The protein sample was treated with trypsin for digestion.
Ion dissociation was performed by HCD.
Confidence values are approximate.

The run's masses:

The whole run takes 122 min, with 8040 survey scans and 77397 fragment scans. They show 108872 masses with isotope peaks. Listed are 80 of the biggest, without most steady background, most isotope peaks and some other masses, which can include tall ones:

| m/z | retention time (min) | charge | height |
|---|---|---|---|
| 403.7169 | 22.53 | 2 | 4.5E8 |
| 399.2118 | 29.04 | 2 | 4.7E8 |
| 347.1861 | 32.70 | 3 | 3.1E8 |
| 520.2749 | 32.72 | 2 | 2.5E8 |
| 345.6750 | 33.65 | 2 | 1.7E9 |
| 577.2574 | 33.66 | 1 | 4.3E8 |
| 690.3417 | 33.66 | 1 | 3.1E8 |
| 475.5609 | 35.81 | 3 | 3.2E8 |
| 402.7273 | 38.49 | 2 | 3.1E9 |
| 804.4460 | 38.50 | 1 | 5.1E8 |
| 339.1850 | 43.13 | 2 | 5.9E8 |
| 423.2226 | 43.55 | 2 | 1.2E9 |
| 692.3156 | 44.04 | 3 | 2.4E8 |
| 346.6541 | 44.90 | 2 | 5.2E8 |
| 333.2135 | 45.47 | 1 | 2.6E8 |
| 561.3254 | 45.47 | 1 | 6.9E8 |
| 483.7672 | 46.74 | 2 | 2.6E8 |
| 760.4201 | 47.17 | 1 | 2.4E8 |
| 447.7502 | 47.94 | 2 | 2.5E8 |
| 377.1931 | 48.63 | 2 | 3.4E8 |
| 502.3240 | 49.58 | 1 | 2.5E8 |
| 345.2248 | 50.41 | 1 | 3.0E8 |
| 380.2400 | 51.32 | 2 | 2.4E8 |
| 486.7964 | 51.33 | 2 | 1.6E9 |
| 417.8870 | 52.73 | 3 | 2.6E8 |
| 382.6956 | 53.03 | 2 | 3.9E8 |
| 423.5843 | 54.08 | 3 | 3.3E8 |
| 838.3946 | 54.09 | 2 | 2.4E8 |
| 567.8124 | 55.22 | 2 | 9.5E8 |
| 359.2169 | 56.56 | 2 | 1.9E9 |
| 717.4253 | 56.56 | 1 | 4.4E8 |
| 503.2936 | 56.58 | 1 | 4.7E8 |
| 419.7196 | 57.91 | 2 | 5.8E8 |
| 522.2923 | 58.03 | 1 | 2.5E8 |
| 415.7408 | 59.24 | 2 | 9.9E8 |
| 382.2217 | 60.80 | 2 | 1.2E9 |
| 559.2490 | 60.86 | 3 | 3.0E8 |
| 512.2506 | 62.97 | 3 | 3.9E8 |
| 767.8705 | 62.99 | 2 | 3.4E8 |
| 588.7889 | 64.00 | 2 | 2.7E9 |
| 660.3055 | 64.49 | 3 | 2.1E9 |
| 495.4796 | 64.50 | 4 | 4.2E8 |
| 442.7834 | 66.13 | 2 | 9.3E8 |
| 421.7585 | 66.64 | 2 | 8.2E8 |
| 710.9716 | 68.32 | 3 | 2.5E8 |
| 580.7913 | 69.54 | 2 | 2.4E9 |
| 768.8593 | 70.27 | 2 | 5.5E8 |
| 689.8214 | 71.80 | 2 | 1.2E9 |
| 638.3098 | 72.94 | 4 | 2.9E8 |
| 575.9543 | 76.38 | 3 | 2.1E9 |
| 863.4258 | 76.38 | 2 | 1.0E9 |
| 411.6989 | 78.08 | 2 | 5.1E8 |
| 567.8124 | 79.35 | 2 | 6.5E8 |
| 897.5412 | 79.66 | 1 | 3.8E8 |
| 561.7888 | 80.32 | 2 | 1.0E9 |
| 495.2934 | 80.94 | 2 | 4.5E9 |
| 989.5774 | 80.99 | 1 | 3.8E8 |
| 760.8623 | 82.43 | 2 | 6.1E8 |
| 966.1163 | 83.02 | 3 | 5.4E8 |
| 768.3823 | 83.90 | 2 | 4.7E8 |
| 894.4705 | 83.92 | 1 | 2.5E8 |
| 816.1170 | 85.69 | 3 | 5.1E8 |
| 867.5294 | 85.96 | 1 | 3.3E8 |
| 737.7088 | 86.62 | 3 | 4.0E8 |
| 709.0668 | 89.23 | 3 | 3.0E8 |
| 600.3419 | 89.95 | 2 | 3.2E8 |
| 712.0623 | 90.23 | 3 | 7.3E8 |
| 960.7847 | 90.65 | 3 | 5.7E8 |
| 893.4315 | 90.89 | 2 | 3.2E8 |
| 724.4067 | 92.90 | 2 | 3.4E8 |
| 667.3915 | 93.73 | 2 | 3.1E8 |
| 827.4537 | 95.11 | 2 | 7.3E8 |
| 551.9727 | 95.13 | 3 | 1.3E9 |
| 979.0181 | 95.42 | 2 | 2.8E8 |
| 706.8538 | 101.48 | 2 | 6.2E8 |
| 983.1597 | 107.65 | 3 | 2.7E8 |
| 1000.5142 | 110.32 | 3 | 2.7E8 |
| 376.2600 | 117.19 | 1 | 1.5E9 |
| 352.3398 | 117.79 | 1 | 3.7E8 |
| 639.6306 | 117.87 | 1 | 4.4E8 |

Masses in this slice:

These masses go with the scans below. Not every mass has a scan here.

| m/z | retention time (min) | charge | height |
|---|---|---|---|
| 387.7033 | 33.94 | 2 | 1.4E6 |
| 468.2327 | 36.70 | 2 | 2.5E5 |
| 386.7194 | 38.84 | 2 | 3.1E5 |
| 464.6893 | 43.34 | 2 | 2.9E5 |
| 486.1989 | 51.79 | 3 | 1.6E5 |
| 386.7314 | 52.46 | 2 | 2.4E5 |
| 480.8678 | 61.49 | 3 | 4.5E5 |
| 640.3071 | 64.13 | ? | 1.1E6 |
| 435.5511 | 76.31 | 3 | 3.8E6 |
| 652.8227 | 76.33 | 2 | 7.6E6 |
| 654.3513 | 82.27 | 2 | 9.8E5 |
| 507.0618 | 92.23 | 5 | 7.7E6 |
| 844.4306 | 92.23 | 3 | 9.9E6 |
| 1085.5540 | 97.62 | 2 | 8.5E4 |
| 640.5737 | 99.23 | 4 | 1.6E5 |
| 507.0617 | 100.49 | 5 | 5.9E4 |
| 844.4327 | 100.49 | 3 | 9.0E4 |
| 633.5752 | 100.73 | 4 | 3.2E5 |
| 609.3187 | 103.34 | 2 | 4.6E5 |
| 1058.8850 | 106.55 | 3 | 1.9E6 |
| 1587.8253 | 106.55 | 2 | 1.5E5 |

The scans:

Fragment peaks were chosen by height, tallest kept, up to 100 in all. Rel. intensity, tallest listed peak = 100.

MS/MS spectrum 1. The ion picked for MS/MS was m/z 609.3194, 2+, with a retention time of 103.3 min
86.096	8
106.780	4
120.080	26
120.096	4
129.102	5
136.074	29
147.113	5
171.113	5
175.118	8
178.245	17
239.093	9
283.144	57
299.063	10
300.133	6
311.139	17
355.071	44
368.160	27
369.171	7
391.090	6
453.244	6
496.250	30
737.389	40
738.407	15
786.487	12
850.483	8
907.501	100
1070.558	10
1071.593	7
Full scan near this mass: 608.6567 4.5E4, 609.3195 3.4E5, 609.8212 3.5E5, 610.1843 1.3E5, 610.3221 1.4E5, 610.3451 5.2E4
Match: FYGLQLFSSR 0.99
Assignments:
| m/z | ion |
|---|---|
| 907.501 | y8 |
| 283.144 | a2 |
| 737.389 | y6 |
| 496.250 | y4 |
| 136.074 | immonium Y |
| 368.160 | b3 |
| 120.080 | immonium F |
| 311.139 | b2 |
| 1070.558 | y9 |
| 850.483 | y7 |
| 86.096 | immonium L/I |
| 175.118 | y1 |
| 171.113 | int GL |

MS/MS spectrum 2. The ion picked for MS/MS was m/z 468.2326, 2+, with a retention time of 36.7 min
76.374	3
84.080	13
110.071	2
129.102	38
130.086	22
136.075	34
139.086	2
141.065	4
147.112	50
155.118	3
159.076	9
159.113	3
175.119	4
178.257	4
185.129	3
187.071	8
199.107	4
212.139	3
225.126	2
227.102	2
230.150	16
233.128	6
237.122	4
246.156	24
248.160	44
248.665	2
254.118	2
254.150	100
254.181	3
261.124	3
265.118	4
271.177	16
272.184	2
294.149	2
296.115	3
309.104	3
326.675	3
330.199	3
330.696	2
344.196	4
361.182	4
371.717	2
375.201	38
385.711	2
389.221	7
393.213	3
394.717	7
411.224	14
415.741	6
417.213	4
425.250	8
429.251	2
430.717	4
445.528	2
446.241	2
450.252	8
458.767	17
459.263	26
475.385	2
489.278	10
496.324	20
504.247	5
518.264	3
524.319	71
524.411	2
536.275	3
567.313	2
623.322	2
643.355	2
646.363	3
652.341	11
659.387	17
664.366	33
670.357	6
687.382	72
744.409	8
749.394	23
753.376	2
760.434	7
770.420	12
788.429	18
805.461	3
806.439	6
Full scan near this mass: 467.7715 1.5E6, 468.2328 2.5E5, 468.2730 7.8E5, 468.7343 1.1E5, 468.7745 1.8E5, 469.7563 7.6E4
Match: GEPYKDAR 0.99
Assignments:
| m/z | ion |
|---|---|
| 375.201 | y6^2 |
| 136.075 | immonium Y |
| 246.156 | y2 |
| 749.394 | y6 |
| 84.080 | immonium K-17 |
| 652.341 | y5 |
| 489.278 | y4 |
| 159.076 | a2 |
| 187.071 | b2 |
| 361.182 | y3 |
| 175.119 | y1 |
| 430.717 | y7-18^2 |
| 326.675 | y5^2 |

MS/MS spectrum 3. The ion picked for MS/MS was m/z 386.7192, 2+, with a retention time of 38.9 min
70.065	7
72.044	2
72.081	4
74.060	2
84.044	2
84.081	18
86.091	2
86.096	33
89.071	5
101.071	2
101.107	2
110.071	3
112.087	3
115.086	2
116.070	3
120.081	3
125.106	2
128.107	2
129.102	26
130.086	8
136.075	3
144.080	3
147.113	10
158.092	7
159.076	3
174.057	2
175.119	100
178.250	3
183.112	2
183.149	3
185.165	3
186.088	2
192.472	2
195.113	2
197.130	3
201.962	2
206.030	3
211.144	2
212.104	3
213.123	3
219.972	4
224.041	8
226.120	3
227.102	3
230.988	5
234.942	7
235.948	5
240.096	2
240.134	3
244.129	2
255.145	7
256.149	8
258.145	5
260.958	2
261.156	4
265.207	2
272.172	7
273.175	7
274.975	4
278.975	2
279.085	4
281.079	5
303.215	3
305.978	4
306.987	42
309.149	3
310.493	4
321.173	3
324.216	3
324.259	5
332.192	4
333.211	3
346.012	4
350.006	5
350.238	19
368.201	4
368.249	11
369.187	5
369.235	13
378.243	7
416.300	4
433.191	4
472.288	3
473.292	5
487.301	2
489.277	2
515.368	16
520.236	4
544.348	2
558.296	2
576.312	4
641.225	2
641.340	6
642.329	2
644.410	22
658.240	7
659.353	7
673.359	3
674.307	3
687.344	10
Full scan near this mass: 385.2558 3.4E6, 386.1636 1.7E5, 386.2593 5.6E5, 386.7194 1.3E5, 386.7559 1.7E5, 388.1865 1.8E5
Match: VPSADKR 0.45
Assignments:
| m/z | ion |
|---|---|
| 175.119 | y1 |
| 84.081 | immonium K-17 |
| 70.065 | immonium P |
| 158.092 | y1-17 |
| 576.312 | y5 |
| 72.081 | immonium V |
| 673.359 | y6 |
| 303.215 | y2 |
| 112.087 | immonium R-17 |
| 197.130 | b2 |
| 489.277 | y4 |
| 558.296 | y5-18 |
| 101.107 | immonium K |

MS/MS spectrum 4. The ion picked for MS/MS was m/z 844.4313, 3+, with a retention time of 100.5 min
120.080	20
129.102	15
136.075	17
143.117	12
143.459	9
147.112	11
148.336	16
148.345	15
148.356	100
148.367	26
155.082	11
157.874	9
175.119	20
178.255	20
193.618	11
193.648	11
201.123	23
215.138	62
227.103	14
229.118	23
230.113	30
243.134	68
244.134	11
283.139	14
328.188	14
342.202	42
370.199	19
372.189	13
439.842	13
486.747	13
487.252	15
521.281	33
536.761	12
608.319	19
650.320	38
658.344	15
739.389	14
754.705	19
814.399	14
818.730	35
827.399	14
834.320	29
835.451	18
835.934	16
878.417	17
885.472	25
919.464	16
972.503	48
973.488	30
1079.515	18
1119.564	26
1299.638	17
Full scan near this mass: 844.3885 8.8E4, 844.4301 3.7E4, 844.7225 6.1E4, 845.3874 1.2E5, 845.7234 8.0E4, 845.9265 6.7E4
Match: LKDNHATYQLDLFSGVAHGFAAR 0.90
Assignments:
| m/z | ion |
|---|---|
| 972.503 | y10 |
| 342.202 | int LDL |
| 650.320 | b11^2 |
| 521.281 | y5 |
| 1119.564 | y11 |
| 885.472 | y9 |
| 175.119 | y1 |
| 120.080 | immonium F |
| 608.319 | b5 |
| 1079.515 | y20-17^2 |
| 1299.638 | b11 |
| 136.075 | immonium Y |
| 658.344 | y6 |
| 487.252 | y10^2 13C |
| 486.747 | y10^2 |

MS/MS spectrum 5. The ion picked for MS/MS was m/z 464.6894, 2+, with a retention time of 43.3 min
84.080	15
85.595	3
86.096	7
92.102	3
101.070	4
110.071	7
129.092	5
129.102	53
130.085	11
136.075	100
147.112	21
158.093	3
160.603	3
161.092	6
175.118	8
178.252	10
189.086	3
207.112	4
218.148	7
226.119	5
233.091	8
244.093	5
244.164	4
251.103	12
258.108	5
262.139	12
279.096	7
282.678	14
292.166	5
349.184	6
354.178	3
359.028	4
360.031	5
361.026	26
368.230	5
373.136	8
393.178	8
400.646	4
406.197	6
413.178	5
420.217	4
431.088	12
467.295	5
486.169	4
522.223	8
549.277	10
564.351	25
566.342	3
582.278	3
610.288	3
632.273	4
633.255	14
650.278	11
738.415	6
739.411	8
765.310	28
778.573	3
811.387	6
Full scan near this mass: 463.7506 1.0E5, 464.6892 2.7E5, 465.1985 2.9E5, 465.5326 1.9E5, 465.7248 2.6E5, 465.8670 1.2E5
Match: YDQEMDK 0.99
Assignments:
| m/z | ion |
|---|---|
| 136.075 | immonium Y |
| 129.102 | y1-18 |
| 765.310 | y6 |
| 147.112 | y1 |
| 84.080 | immonium K-17 |
| 633.255 | y5-17 |
| 251.103 | a2 |
| 262.139 | y2 |
| 130.085 | y1-17 |
| 650.278 | y5 |
| 373.136 | int DQE |
| 522.223 | y4 |
| 393.178 | y3 |
| 279.096 | b2 |
| 258.108 | int QE |
| 244.093 | int DQ |
| 101.070 | immonium Q |
| 632.273 | y5-18 |

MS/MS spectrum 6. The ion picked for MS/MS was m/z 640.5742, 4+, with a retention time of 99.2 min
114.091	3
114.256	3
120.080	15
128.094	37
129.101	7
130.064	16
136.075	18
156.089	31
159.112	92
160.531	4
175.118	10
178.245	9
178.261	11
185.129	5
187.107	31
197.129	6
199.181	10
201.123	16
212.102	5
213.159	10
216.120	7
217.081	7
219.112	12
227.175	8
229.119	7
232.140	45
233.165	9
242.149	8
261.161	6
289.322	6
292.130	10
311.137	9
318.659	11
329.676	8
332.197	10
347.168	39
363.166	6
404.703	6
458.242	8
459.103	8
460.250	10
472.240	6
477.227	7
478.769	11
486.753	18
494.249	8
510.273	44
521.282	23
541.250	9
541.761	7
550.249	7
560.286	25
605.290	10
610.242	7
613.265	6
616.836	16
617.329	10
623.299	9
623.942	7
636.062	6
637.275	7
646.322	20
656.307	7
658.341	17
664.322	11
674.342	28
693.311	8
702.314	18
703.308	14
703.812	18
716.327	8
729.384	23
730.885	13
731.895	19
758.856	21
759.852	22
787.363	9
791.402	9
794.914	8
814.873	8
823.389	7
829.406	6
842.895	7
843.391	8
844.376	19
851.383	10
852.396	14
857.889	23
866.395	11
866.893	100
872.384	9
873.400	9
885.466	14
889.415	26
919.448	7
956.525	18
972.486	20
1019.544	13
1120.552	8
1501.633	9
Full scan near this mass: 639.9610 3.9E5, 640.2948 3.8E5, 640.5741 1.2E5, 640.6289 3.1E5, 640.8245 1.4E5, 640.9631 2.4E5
Against scan 4, the neutral mass is about 28.00 Da heavier. Shared peaks include scan 4's y1, y5, y6, y9 and y10^2. Shifted by that mass, divided by the ion's charge: scan 4's b11^2 to 664.322.
Match: [Formyl]-LKDNHATYQLDLFSGVAHGFAAR 0.60; LK[Formyl]DNHATYQLDLFSGVAHGFAAR 0.15; LKDNHAT[Formyl]YQLDLFSGVAHGFAAR 0.10
Too few site-determining ions to place the modification firmly.
Assignments, taking the likeliest candidate:
| m/z | ion |
|---|---|
| 674.342 | y13^2 |
| 560.286 | y11^2 |
| 729.384 | y7 |
| 521.282 | y5 |
| 486.753 | y10^2 |
| 136.075 | immonium Y |
| 658.341 | y6 |
| 616.836 | y12^2 |
| 120.080 | immonium F |
| 885.466 | y9 |
| 730.885 | y14^2 |
| 664.322 | b11^2 |
| 318.659 | b5^2 |
| 292.130 | int FSG |
| 175.118 | y1 |
| 541.250 | b9-18^2 |
| 329.676 | y6^2 |
| 794.914 | y15^2 |
| 477.227 | b8-18^2 |
| 829.406 | b14-17^2 |
| 636.062 | prec-18^4 |
| 404.703 | b7^2 |
| 114.091 | a1 |

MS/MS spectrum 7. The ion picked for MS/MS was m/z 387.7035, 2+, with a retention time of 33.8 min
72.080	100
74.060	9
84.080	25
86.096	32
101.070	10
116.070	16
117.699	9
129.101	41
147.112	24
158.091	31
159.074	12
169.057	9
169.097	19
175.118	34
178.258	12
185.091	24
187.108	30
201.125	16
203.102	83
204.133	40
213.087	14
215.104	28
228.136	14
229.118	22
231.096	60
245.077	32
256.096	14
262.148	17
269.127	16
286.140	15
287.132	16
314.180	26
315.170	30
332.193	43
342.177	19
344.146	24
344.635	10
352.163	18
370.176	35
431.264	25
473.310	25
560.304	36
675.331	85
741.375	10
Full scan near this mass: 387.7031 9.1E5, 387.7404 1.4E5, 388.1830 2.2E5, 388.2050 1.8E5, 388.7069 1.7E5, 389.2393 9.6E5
Match: VDEVQGK 0.99
Assignments:
| m/z | ion |
|---|---|
| 72.080 | immonium V |
| 675.331 | y6 |
| 332.193 | y3 |
| 129.101 | y1-18 |
| 204.133 | y2 |
| 560.304 | y5 |
| 187.108 | a2 |
| 315.170 | y3-17 |
| 215.104 | b2 |
| 314.180 | y3-18 |
| 84.080 | immonium K-17 |
| 431.264 | y4 |
| 147.112 | y1 |
| 344.146 | b3 |
| 101.070 | immonium Q |

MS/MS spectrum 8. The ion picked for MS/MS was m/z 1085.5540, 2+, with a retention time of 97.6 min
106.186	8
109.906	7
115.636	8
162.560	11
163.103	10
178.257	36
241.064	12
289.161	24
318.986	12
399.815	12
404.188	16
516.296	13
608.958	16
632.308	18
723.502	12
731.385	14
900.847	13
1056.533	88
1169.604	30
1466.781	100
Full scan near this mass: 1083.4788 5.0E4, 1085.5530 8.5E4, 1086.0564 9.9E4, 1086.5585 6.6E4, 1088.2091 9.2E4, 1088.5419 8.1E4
Match: SLSSSNQPSLLPEVVLN[Deamidated]DNR 0.90
Assignments:
| m/z | ion |
|---|---|
| 1466.781 | y13 |
| 1056.533 | y9 |
| 1169.604 | y10 |
| 289.161 | y2 |
| 632.308 | y5 |
| 404.188 | y3 |

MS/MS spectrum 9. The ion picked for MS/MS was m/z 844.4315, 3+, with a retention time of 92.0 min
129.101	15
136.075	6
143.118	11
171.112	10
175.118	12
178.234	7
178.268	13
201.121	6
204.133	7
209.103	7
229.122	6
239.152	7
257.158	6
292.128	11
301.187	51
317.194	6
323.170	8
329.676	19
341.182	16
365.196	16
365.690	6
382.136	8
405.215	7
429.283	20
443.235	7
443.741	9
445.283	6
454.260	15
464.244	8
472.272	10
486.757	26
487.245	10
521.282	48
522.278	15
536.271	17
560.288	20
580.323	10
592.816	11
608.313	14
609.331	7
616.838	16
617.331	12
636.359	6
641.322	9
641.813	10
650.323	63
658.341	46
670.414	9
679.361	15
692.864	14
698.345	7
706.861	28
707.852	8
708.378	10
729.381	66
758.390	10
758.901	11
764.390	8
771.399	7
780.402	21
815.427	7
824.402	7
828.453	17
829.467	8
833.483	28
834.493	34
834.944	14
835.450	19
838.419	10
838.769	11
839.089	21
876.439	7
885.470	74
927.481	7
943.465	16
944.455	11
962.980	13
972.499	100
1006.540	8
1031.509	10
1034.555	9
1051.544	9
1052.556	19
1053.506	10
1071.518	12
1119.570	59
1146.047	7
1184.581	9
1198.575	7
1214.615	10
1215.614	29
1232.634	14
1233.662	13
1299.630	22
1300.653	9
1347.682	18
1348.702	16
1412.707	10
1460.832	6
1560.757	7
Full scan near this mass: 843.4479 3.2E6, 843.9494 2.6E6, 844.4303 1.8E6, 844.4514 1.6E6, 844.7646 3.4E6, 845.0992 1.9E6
Same precursor as scan 4, but 8 min earlier. Shared peaks include that scan's b11^2, y1, y5, y6, y9, y10, y10^2 and y11.
Match: LKDNHATYQLDLFSGVAHGFAAR 0.99
Assignments:
| m/z | ion |
|---|---|
| 972.499 | y10 |
| 885.470 | y9 |
| 729.381 | y7 |
| 650.323 | b11^2 |
| 1119.570 | y11 |
| 521.282 | y5 |
| 658.341 | y6 |
| 1215.614 | y12-17 |
| 706.861 | b12^2 |
| 486.757 | y10^2 |
| 1299.630 | b11 |
| 780.402 | b7 |
| 560.288 | y11^2 |
| 329.676 | y6^2 |
| 1347.682 | y13 |
| 536.271 | b9^2 |
| 828.453 | y8 |
| 943.465 | b8 |
| 616.838 | y12^2 |
| 365.196 | y7^2 |
| 679.361 | b6 |
| 608.313 | b5 |
| 1232.634 | y12 |
| 1071.518 | b9 |
| 175.118 | y1 |
| 592.816 | b10^2 |
| 292.128 | int YQ |
| 838.769 | prec-17^3 |
| 143.118 | int VA-28 |
| 838.419 | prec-18^3 |
| 171.112 | int VA |
| 1053.506 | b9-18 |
| 1412.707 | b12 |
| 641.813 | b11-17^2 |
| 580.323 | a5 |
| 641.322 | y6-17 |
| 698.345 | b12-17^2 |
| 771.399 | b13-18^2 |
| 405.215 | int YQL |
| 443.235 | y9^2 |
| 209.103 | int HA |
| 876.439 | y16^2 |
| 317.194 | y3 |
| 136.075 | immonium Y |

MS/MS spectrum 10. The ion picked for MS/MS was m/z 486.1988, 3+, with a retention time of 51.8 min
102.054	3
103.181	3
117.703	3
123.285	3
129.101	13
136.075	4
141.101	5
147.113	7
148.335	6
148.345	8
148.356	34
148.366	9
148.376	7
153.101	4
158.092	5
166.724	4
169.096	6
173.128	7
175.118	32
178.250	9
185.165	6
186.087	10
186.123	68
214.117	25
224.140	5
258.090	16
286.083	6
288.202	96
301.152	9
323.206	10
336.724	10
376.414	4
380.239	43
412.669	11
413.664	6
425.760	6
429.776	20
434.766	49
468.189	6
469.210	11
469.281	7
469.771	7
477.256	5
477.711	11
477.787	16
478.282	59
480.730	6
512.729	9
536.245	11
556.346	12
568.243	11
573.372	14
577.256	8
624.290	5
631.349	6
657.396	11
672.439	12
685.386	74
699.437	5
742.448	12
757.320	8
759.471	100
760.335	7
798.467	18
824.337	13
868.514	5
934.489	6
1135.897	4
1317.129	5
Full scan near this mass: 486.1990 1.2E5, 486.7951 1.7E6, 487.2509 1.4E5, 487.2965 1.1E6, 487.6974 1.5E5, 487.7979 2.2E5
Match: EC[+71.0371]ESISDHM[+15.9949]YR 0.90
Assignments:
| m/z | ion |
|---|---|
| 175.118 | y1 |
| 824.337 | y6 |
| 412.669 | y6^2 |
| 469.210 | y7^2 |
| 568.243 | y9-18^2 |
| 512.729 | y8^2 |
| 577.256 | y9^2 |
| 760.335 | y6-64 |
| 480.730 | y8-64^2 |
| 468.189 | y3-17 |
| 286.083 | b2-18 |
| 158.092 | y1-17 |
| 136.075 | immonium Y |
| 102.054 | a1 |

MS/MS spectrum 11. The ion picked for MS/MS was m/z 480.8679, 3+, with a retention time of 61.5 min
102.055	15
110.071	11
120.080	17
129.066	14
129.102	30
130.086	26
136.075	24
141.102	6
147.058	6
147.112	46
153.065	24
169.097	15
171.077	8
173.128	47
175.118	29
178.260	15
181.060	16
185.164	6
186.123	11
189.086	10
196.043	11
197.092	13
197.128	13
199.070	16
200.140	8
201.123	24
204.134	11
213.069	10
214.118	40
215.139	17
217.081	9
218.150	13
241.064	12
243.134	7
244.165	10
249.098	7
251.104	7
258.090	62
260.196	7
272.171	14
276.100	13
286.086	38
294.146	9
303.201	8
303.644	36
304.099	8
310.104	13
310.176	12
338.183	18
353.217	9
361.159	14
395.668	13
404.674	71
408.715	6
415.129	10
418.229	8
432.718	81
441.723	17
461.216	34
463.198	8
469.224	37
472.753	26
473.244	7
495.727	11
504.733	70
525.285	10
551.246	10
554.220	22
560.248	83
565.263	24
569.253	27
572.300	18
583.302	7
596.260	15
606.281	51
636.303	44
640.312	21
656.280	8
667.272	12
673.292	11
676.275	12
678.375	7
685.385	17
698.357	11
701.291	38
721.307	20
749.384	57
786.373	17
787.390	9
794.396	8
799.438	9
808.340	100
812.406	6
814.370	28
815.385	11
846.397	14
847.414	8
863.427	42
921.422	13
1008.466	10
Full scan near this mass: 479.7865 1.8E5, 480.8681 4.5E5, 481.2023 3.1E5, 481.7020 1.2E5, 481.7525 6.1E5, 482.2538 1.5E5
Against scan 10, this peptide measures about 15.99 Da lighter. Shared peaks include scan 10's y1. Moved by the same mass, divided by the ion's charge: scan 10's y6 to 808.340, y6^2 to 404.674, y7^2 to 461.216, y8^2 to 504.733, y9^2 to 569.253.
Match: EC[+71.0371]ESISDHMYR 0.90
Assignments:
| m/z | ion |
|---|---|
| 808.340 | y6 |
| 560.248 | y9-18^2 |
| 404.674 | y6^2 |
| 504.733 | y8^2 |
| 606.281 | y4 |
| 286.086 | b2-18 |
| 469.224 | y3 |
| 303.644 | y4^2 |
| 461.216 | y7^2 |
| 175.118 | y1 |
| 569.253 | y9^2 |
| 136.075 | immonium Y |
| 721.307 | y5 |
| 338.183 | y2 |
| 102.055 | a1 |
| 361.159 | y5^2 |
| 395.668 | y6-18^2 |
| 276.100 | a2 |
| 921.422 | y7 |
| 110.071 | immonium H |
| 495.727 | y8-18^2 |
| 1008.466 | y8 |
| 415.129 | b3-18 |
| 304.099 | b2 |
| 656.280 | y10^2 |

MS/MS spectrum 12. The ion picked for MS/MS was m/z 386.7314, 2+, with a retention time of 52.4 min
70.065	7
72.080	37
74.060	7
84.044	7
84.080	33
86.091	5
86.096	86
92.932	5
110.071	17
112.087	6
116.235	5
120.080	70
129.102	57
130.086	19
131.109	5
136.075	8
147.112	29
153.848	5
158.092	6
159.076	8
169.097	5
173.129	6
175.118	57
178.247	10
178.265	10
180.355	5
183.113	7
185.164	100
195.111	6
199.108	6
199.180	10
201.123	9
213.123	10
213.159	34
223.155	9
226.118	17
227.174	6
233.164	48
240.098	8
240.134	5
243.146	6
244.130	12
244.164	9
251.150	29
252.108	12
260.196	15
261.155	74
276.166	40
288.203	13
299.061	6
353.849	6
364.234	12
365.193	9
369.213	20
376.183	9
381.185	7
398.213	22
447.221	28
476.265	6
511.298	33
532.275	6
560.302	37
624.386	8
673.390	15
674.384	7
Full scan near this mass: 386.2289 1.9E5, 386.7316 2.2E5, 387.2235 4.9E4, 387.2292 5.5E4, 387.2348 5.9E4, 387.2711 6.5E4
Match: VLIADNK 0.99
Assignments:
| m/z | ion |
|---|---|
| 185.164 | a2 |
| 86.096 | immonium L/I |
| 261.155 | y2 |
| 129.102 | y1-18 |
| 72.080 | immonium V |
| 560.302 | y5 |
| 213.159 | b2 |
| 84.080 | immonium K-17 |
| 147.112 | y1 |
| 447.221 | y4 |
| 130.086 | y1-17 |
| 673.390 | y6 |
| 244.130 | y2-17 |
| 376.183 | y3 |
| 243.146 | y2-18 |

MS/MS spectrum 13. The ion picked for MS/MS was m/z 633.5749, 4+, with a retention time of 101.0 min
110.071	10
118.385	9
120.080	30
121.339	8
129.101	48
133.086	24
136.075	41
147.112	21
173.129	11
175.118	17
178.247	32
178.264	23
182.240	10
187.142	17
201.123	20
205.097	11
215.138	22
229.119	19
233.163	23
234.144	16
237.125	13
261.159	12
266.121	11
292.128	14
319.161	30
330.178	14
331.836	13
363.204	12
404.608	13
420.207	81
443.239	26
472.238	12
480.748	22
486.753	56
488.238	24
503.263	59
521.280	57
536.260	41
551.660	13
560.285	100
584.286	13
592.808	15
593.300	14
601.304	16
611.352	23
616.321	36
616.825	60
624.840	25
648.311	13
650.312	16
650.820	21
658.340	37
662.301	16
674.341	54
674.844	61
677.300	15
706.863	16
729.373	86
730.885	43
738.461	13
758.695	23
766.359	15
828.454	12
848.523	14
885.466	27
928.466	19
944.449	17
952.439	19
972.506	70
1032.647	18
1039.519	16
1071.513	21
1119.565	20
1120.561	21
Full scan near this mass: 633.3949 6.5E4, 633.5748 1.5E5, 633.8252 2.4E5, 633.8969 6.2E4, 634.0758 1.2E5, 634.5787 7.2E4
The same neutral mass as scan 4, at another charge and at about the same time. Shared peaks include scan 4's b11^2, y1, y5, y6, y9, y10, y10^2 and y11.
Match: LKDNHATYQLDLFSGVAHGFAAR 0.99
Assignments:
| m/z | ion |
|---|---|
| 560.285 | y11^2 |
| 729.373 | y7 |
| 972.506 | y10 |
| 674.844 | y13^2 13C |
| 616.825 | y12^2 |
| 521.280 | y5 |
| 486.753 | y10^2 |
| 674.341 | y13^2 |
| 730.885 | y14^2 |
| 136.075 | immonium Y |
| 536.260 | b9^2 |
| 658.340 | y6 |
| 120.080 | immonium F |
| 885.466 | y9 |
| 443.239 | y9^2 |
| 233.163 | int LF-28 |
| 1071.513 | b9 |
| 1120.561 | y11 13C |
| 650.820 | b11^2 13C |
| 1119.565 | y11 |
| 201.123 | int LD-28 |
| 928.466 | b17-18^2 |
| 229.119 | int LD |
| 175.118 | y1 |
| 650.312 | b11^2 |
| 706.863 | b12^2 |
| 592.808 | b10^2 |
| 292.128 | int YQ |
| 584.286 | b10-17^2 |
| 261.159 | int LF |
| 472.238 | b8^2 |
| 828.454 | y8 |
| 205.097 | int GF |
| 110.071 | immonium H |

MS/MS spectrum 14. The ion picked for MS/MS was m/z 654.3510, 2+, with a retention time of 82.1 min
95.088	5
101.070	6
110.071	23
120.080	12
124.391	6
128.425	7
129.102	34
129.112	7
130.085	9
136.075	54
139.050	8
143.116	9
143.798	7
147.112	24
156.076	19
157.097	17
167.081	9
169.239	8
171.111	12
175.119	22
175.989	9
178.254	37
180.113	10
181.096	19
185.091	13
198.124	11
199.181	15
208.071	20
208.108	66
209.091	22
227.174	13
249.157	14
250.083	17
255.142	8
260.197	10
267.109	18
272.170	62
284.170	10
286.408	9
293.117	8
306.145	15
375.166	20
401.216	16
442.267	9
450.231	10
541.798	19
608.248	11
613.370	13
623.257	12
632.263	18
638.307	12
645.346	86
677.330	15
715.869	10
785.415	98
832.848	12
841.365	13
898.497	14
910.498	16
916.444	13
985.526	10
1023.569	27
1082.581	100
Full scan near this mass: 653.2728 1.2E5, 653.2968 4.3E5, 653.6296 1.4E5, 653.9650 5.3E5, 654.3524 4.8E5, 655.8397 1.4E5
Match: QPPSLGDIVEPR 0.99
Assignments:
| m/z | ion |
|---|---|
| 1082.581 | y10 |
| 785.415 | y7 |
| 645.346 | prec-18^2 |
| 208.108 | b2-18 |
| 272.170 | y2 |
| 209.091 | b2-17 |
| 175.119 | y1 |
| 541.798 | y10^2 |
| 157.097 | int PS-28 |
| 401.216 | y3 |
| 677.330 | b7-18 |
| 306.145 | b3-17 |
| 898.497 | y8 |
| 185.091 | int PS |
| 613.370 | y5 |
| 171.111 | int LG |
| 198.124 | a2 |
| 985.526 | y9 |
| 167.081 | int PS-18 |
| 143.116 | int LG-28 |
| 255.142 | y2-17 |
| 129.112 | immonium R |
| 101.070 | a1 |

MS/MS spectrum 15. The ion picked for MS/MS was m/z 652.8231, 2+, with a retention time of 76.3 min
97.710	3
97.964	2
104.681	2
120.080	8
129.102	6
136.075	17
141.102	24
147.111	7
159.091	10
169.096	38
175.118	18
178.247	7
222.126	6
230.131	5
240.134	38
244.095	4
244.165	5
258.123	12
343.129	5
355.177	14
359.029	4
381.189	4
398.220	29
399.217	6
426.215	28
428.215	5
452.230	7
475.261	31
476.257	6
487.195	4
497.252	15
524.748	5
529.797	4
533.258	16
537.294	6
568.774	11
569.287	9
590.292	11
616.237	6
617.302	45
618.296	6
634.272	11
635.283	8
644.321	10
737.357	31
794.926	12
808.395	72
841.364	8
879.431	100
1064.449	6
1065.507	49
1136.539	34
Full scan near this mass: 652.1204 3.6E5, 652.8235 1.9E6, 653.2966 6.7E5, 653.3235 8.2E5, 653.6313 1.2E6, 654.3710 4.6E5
Match: APAWAAFDGKDR 0.99
Assignments:
| m/z | ion |
|---|---|
| 879.431 | y8 |
| 808.395 | y7 |
| 1065.507 | y9 |
| 617.302 | y11^2 |
| 240.134 | b3 |
| 169.096 | b2 |
| 1136.539 | y10 |
| 475.261 | y4 |
| 737.357 | y6 |
| 398.220 | a4 |
| 426.215 | b4 |
| 141.102 | a2 |
| 175.118 | y1 |
| 533.258 | y9^2 |
| 497.252 | b5 |
| 355.177 | int PAW |
| 258.123 | int AW |
| 590.292 | y5 |
| 568.774 | y10^2 |
| 644.321 | int PAWAAF |
| 159.091 | immonium W |
| 120.080 | immonium F |
| 222.126 | b3-18 |
| 524.748 | y9-17^2 |

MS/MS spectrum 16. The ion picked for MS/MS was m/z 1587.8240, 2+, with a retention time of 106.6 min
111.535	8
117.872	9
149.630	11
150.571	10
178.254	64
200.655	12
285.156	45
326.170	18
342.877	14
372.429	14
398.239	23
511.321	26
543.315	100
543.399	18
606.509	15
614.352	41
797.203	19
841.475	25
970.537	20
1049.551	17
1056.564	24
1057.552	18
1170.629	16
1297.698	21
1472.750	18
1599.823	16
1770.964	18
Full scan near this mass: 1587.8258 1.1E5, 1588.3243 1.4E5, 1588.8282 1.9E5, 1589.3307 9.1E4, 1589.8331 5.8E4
Match: GVQLLSSYVTDELGIQC[+71.0371]GALSGANLAPEVAK 0.90
Assignments:
| m/z | ion |
|---|---|
| 543.315 | y5 |
| 285.156 | b3 |
| 614.352 | y6 |
| 511.321 | b5 |
| 841.475 | y8 |
| 1056.564 | y11 |
| 398.239 | b4 |
| 1297.698 | y14 |
| 326.170 | int PEV |
| 1599.823 | y16 |

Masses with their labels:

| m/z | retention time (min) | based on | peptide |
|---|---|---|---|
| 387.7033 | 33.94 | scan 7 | VDEVQGK |
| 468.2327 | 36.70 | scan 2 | GEPYKDAR |
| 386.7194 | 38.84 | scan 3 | VPSADKR (only a guess) |
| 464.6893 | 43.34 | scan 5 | YDQEMDK |
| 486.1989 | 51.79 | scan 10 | EC[+71.0371]ESISDHM[+15.9949]YR |
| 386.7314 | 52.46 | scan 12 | VLIADNK |
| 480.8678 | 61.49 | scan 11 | EC[+71.0371]ESISDHMYR |
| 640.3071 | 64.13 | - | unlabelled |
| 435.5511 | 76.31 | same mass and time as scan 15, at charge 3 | APAWAAFDGKDR |
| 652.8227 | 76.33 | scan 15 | APAWAAFDGKDR |
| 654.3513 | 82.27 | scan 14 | QPPSLGDIVEPR |
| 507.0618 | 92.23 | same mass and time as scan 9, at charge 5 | LKDNHATYQLDLFSGVAHGFAAR |
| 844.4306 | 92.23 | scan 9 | LKDNHATYQLDLFSGVAHGFAAR |
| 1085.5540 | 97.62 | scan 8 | SLSSSNQPSLLPEVVLN[Deamidated]DNR |
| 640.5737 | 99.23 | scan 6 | [Formyl]-LKDNHATYQLDLFSGVAHGFAAR (site uncertain) |
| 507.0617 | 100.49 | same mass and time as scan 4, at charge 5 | LKDNHATYQLDLFSGVAHGFAAR |
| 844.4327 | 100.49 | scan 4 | LKDNHATYQLDLFSGVAHGFAAR |
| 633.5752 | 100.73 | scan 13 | LKDNHATYQLDLFSGVAHGFAAR |
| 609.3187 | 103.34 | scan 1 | FYGLQLFSSR |
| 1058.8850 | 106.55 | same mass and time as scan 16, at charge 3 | GVQLLSSYVTDELGIQC[+71.0371]GALSGANLAPEVAK |
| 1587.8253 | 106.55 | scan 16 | GVQLLSSYVTDELGIQC[+71.0371]GALSGANLAPEVAK |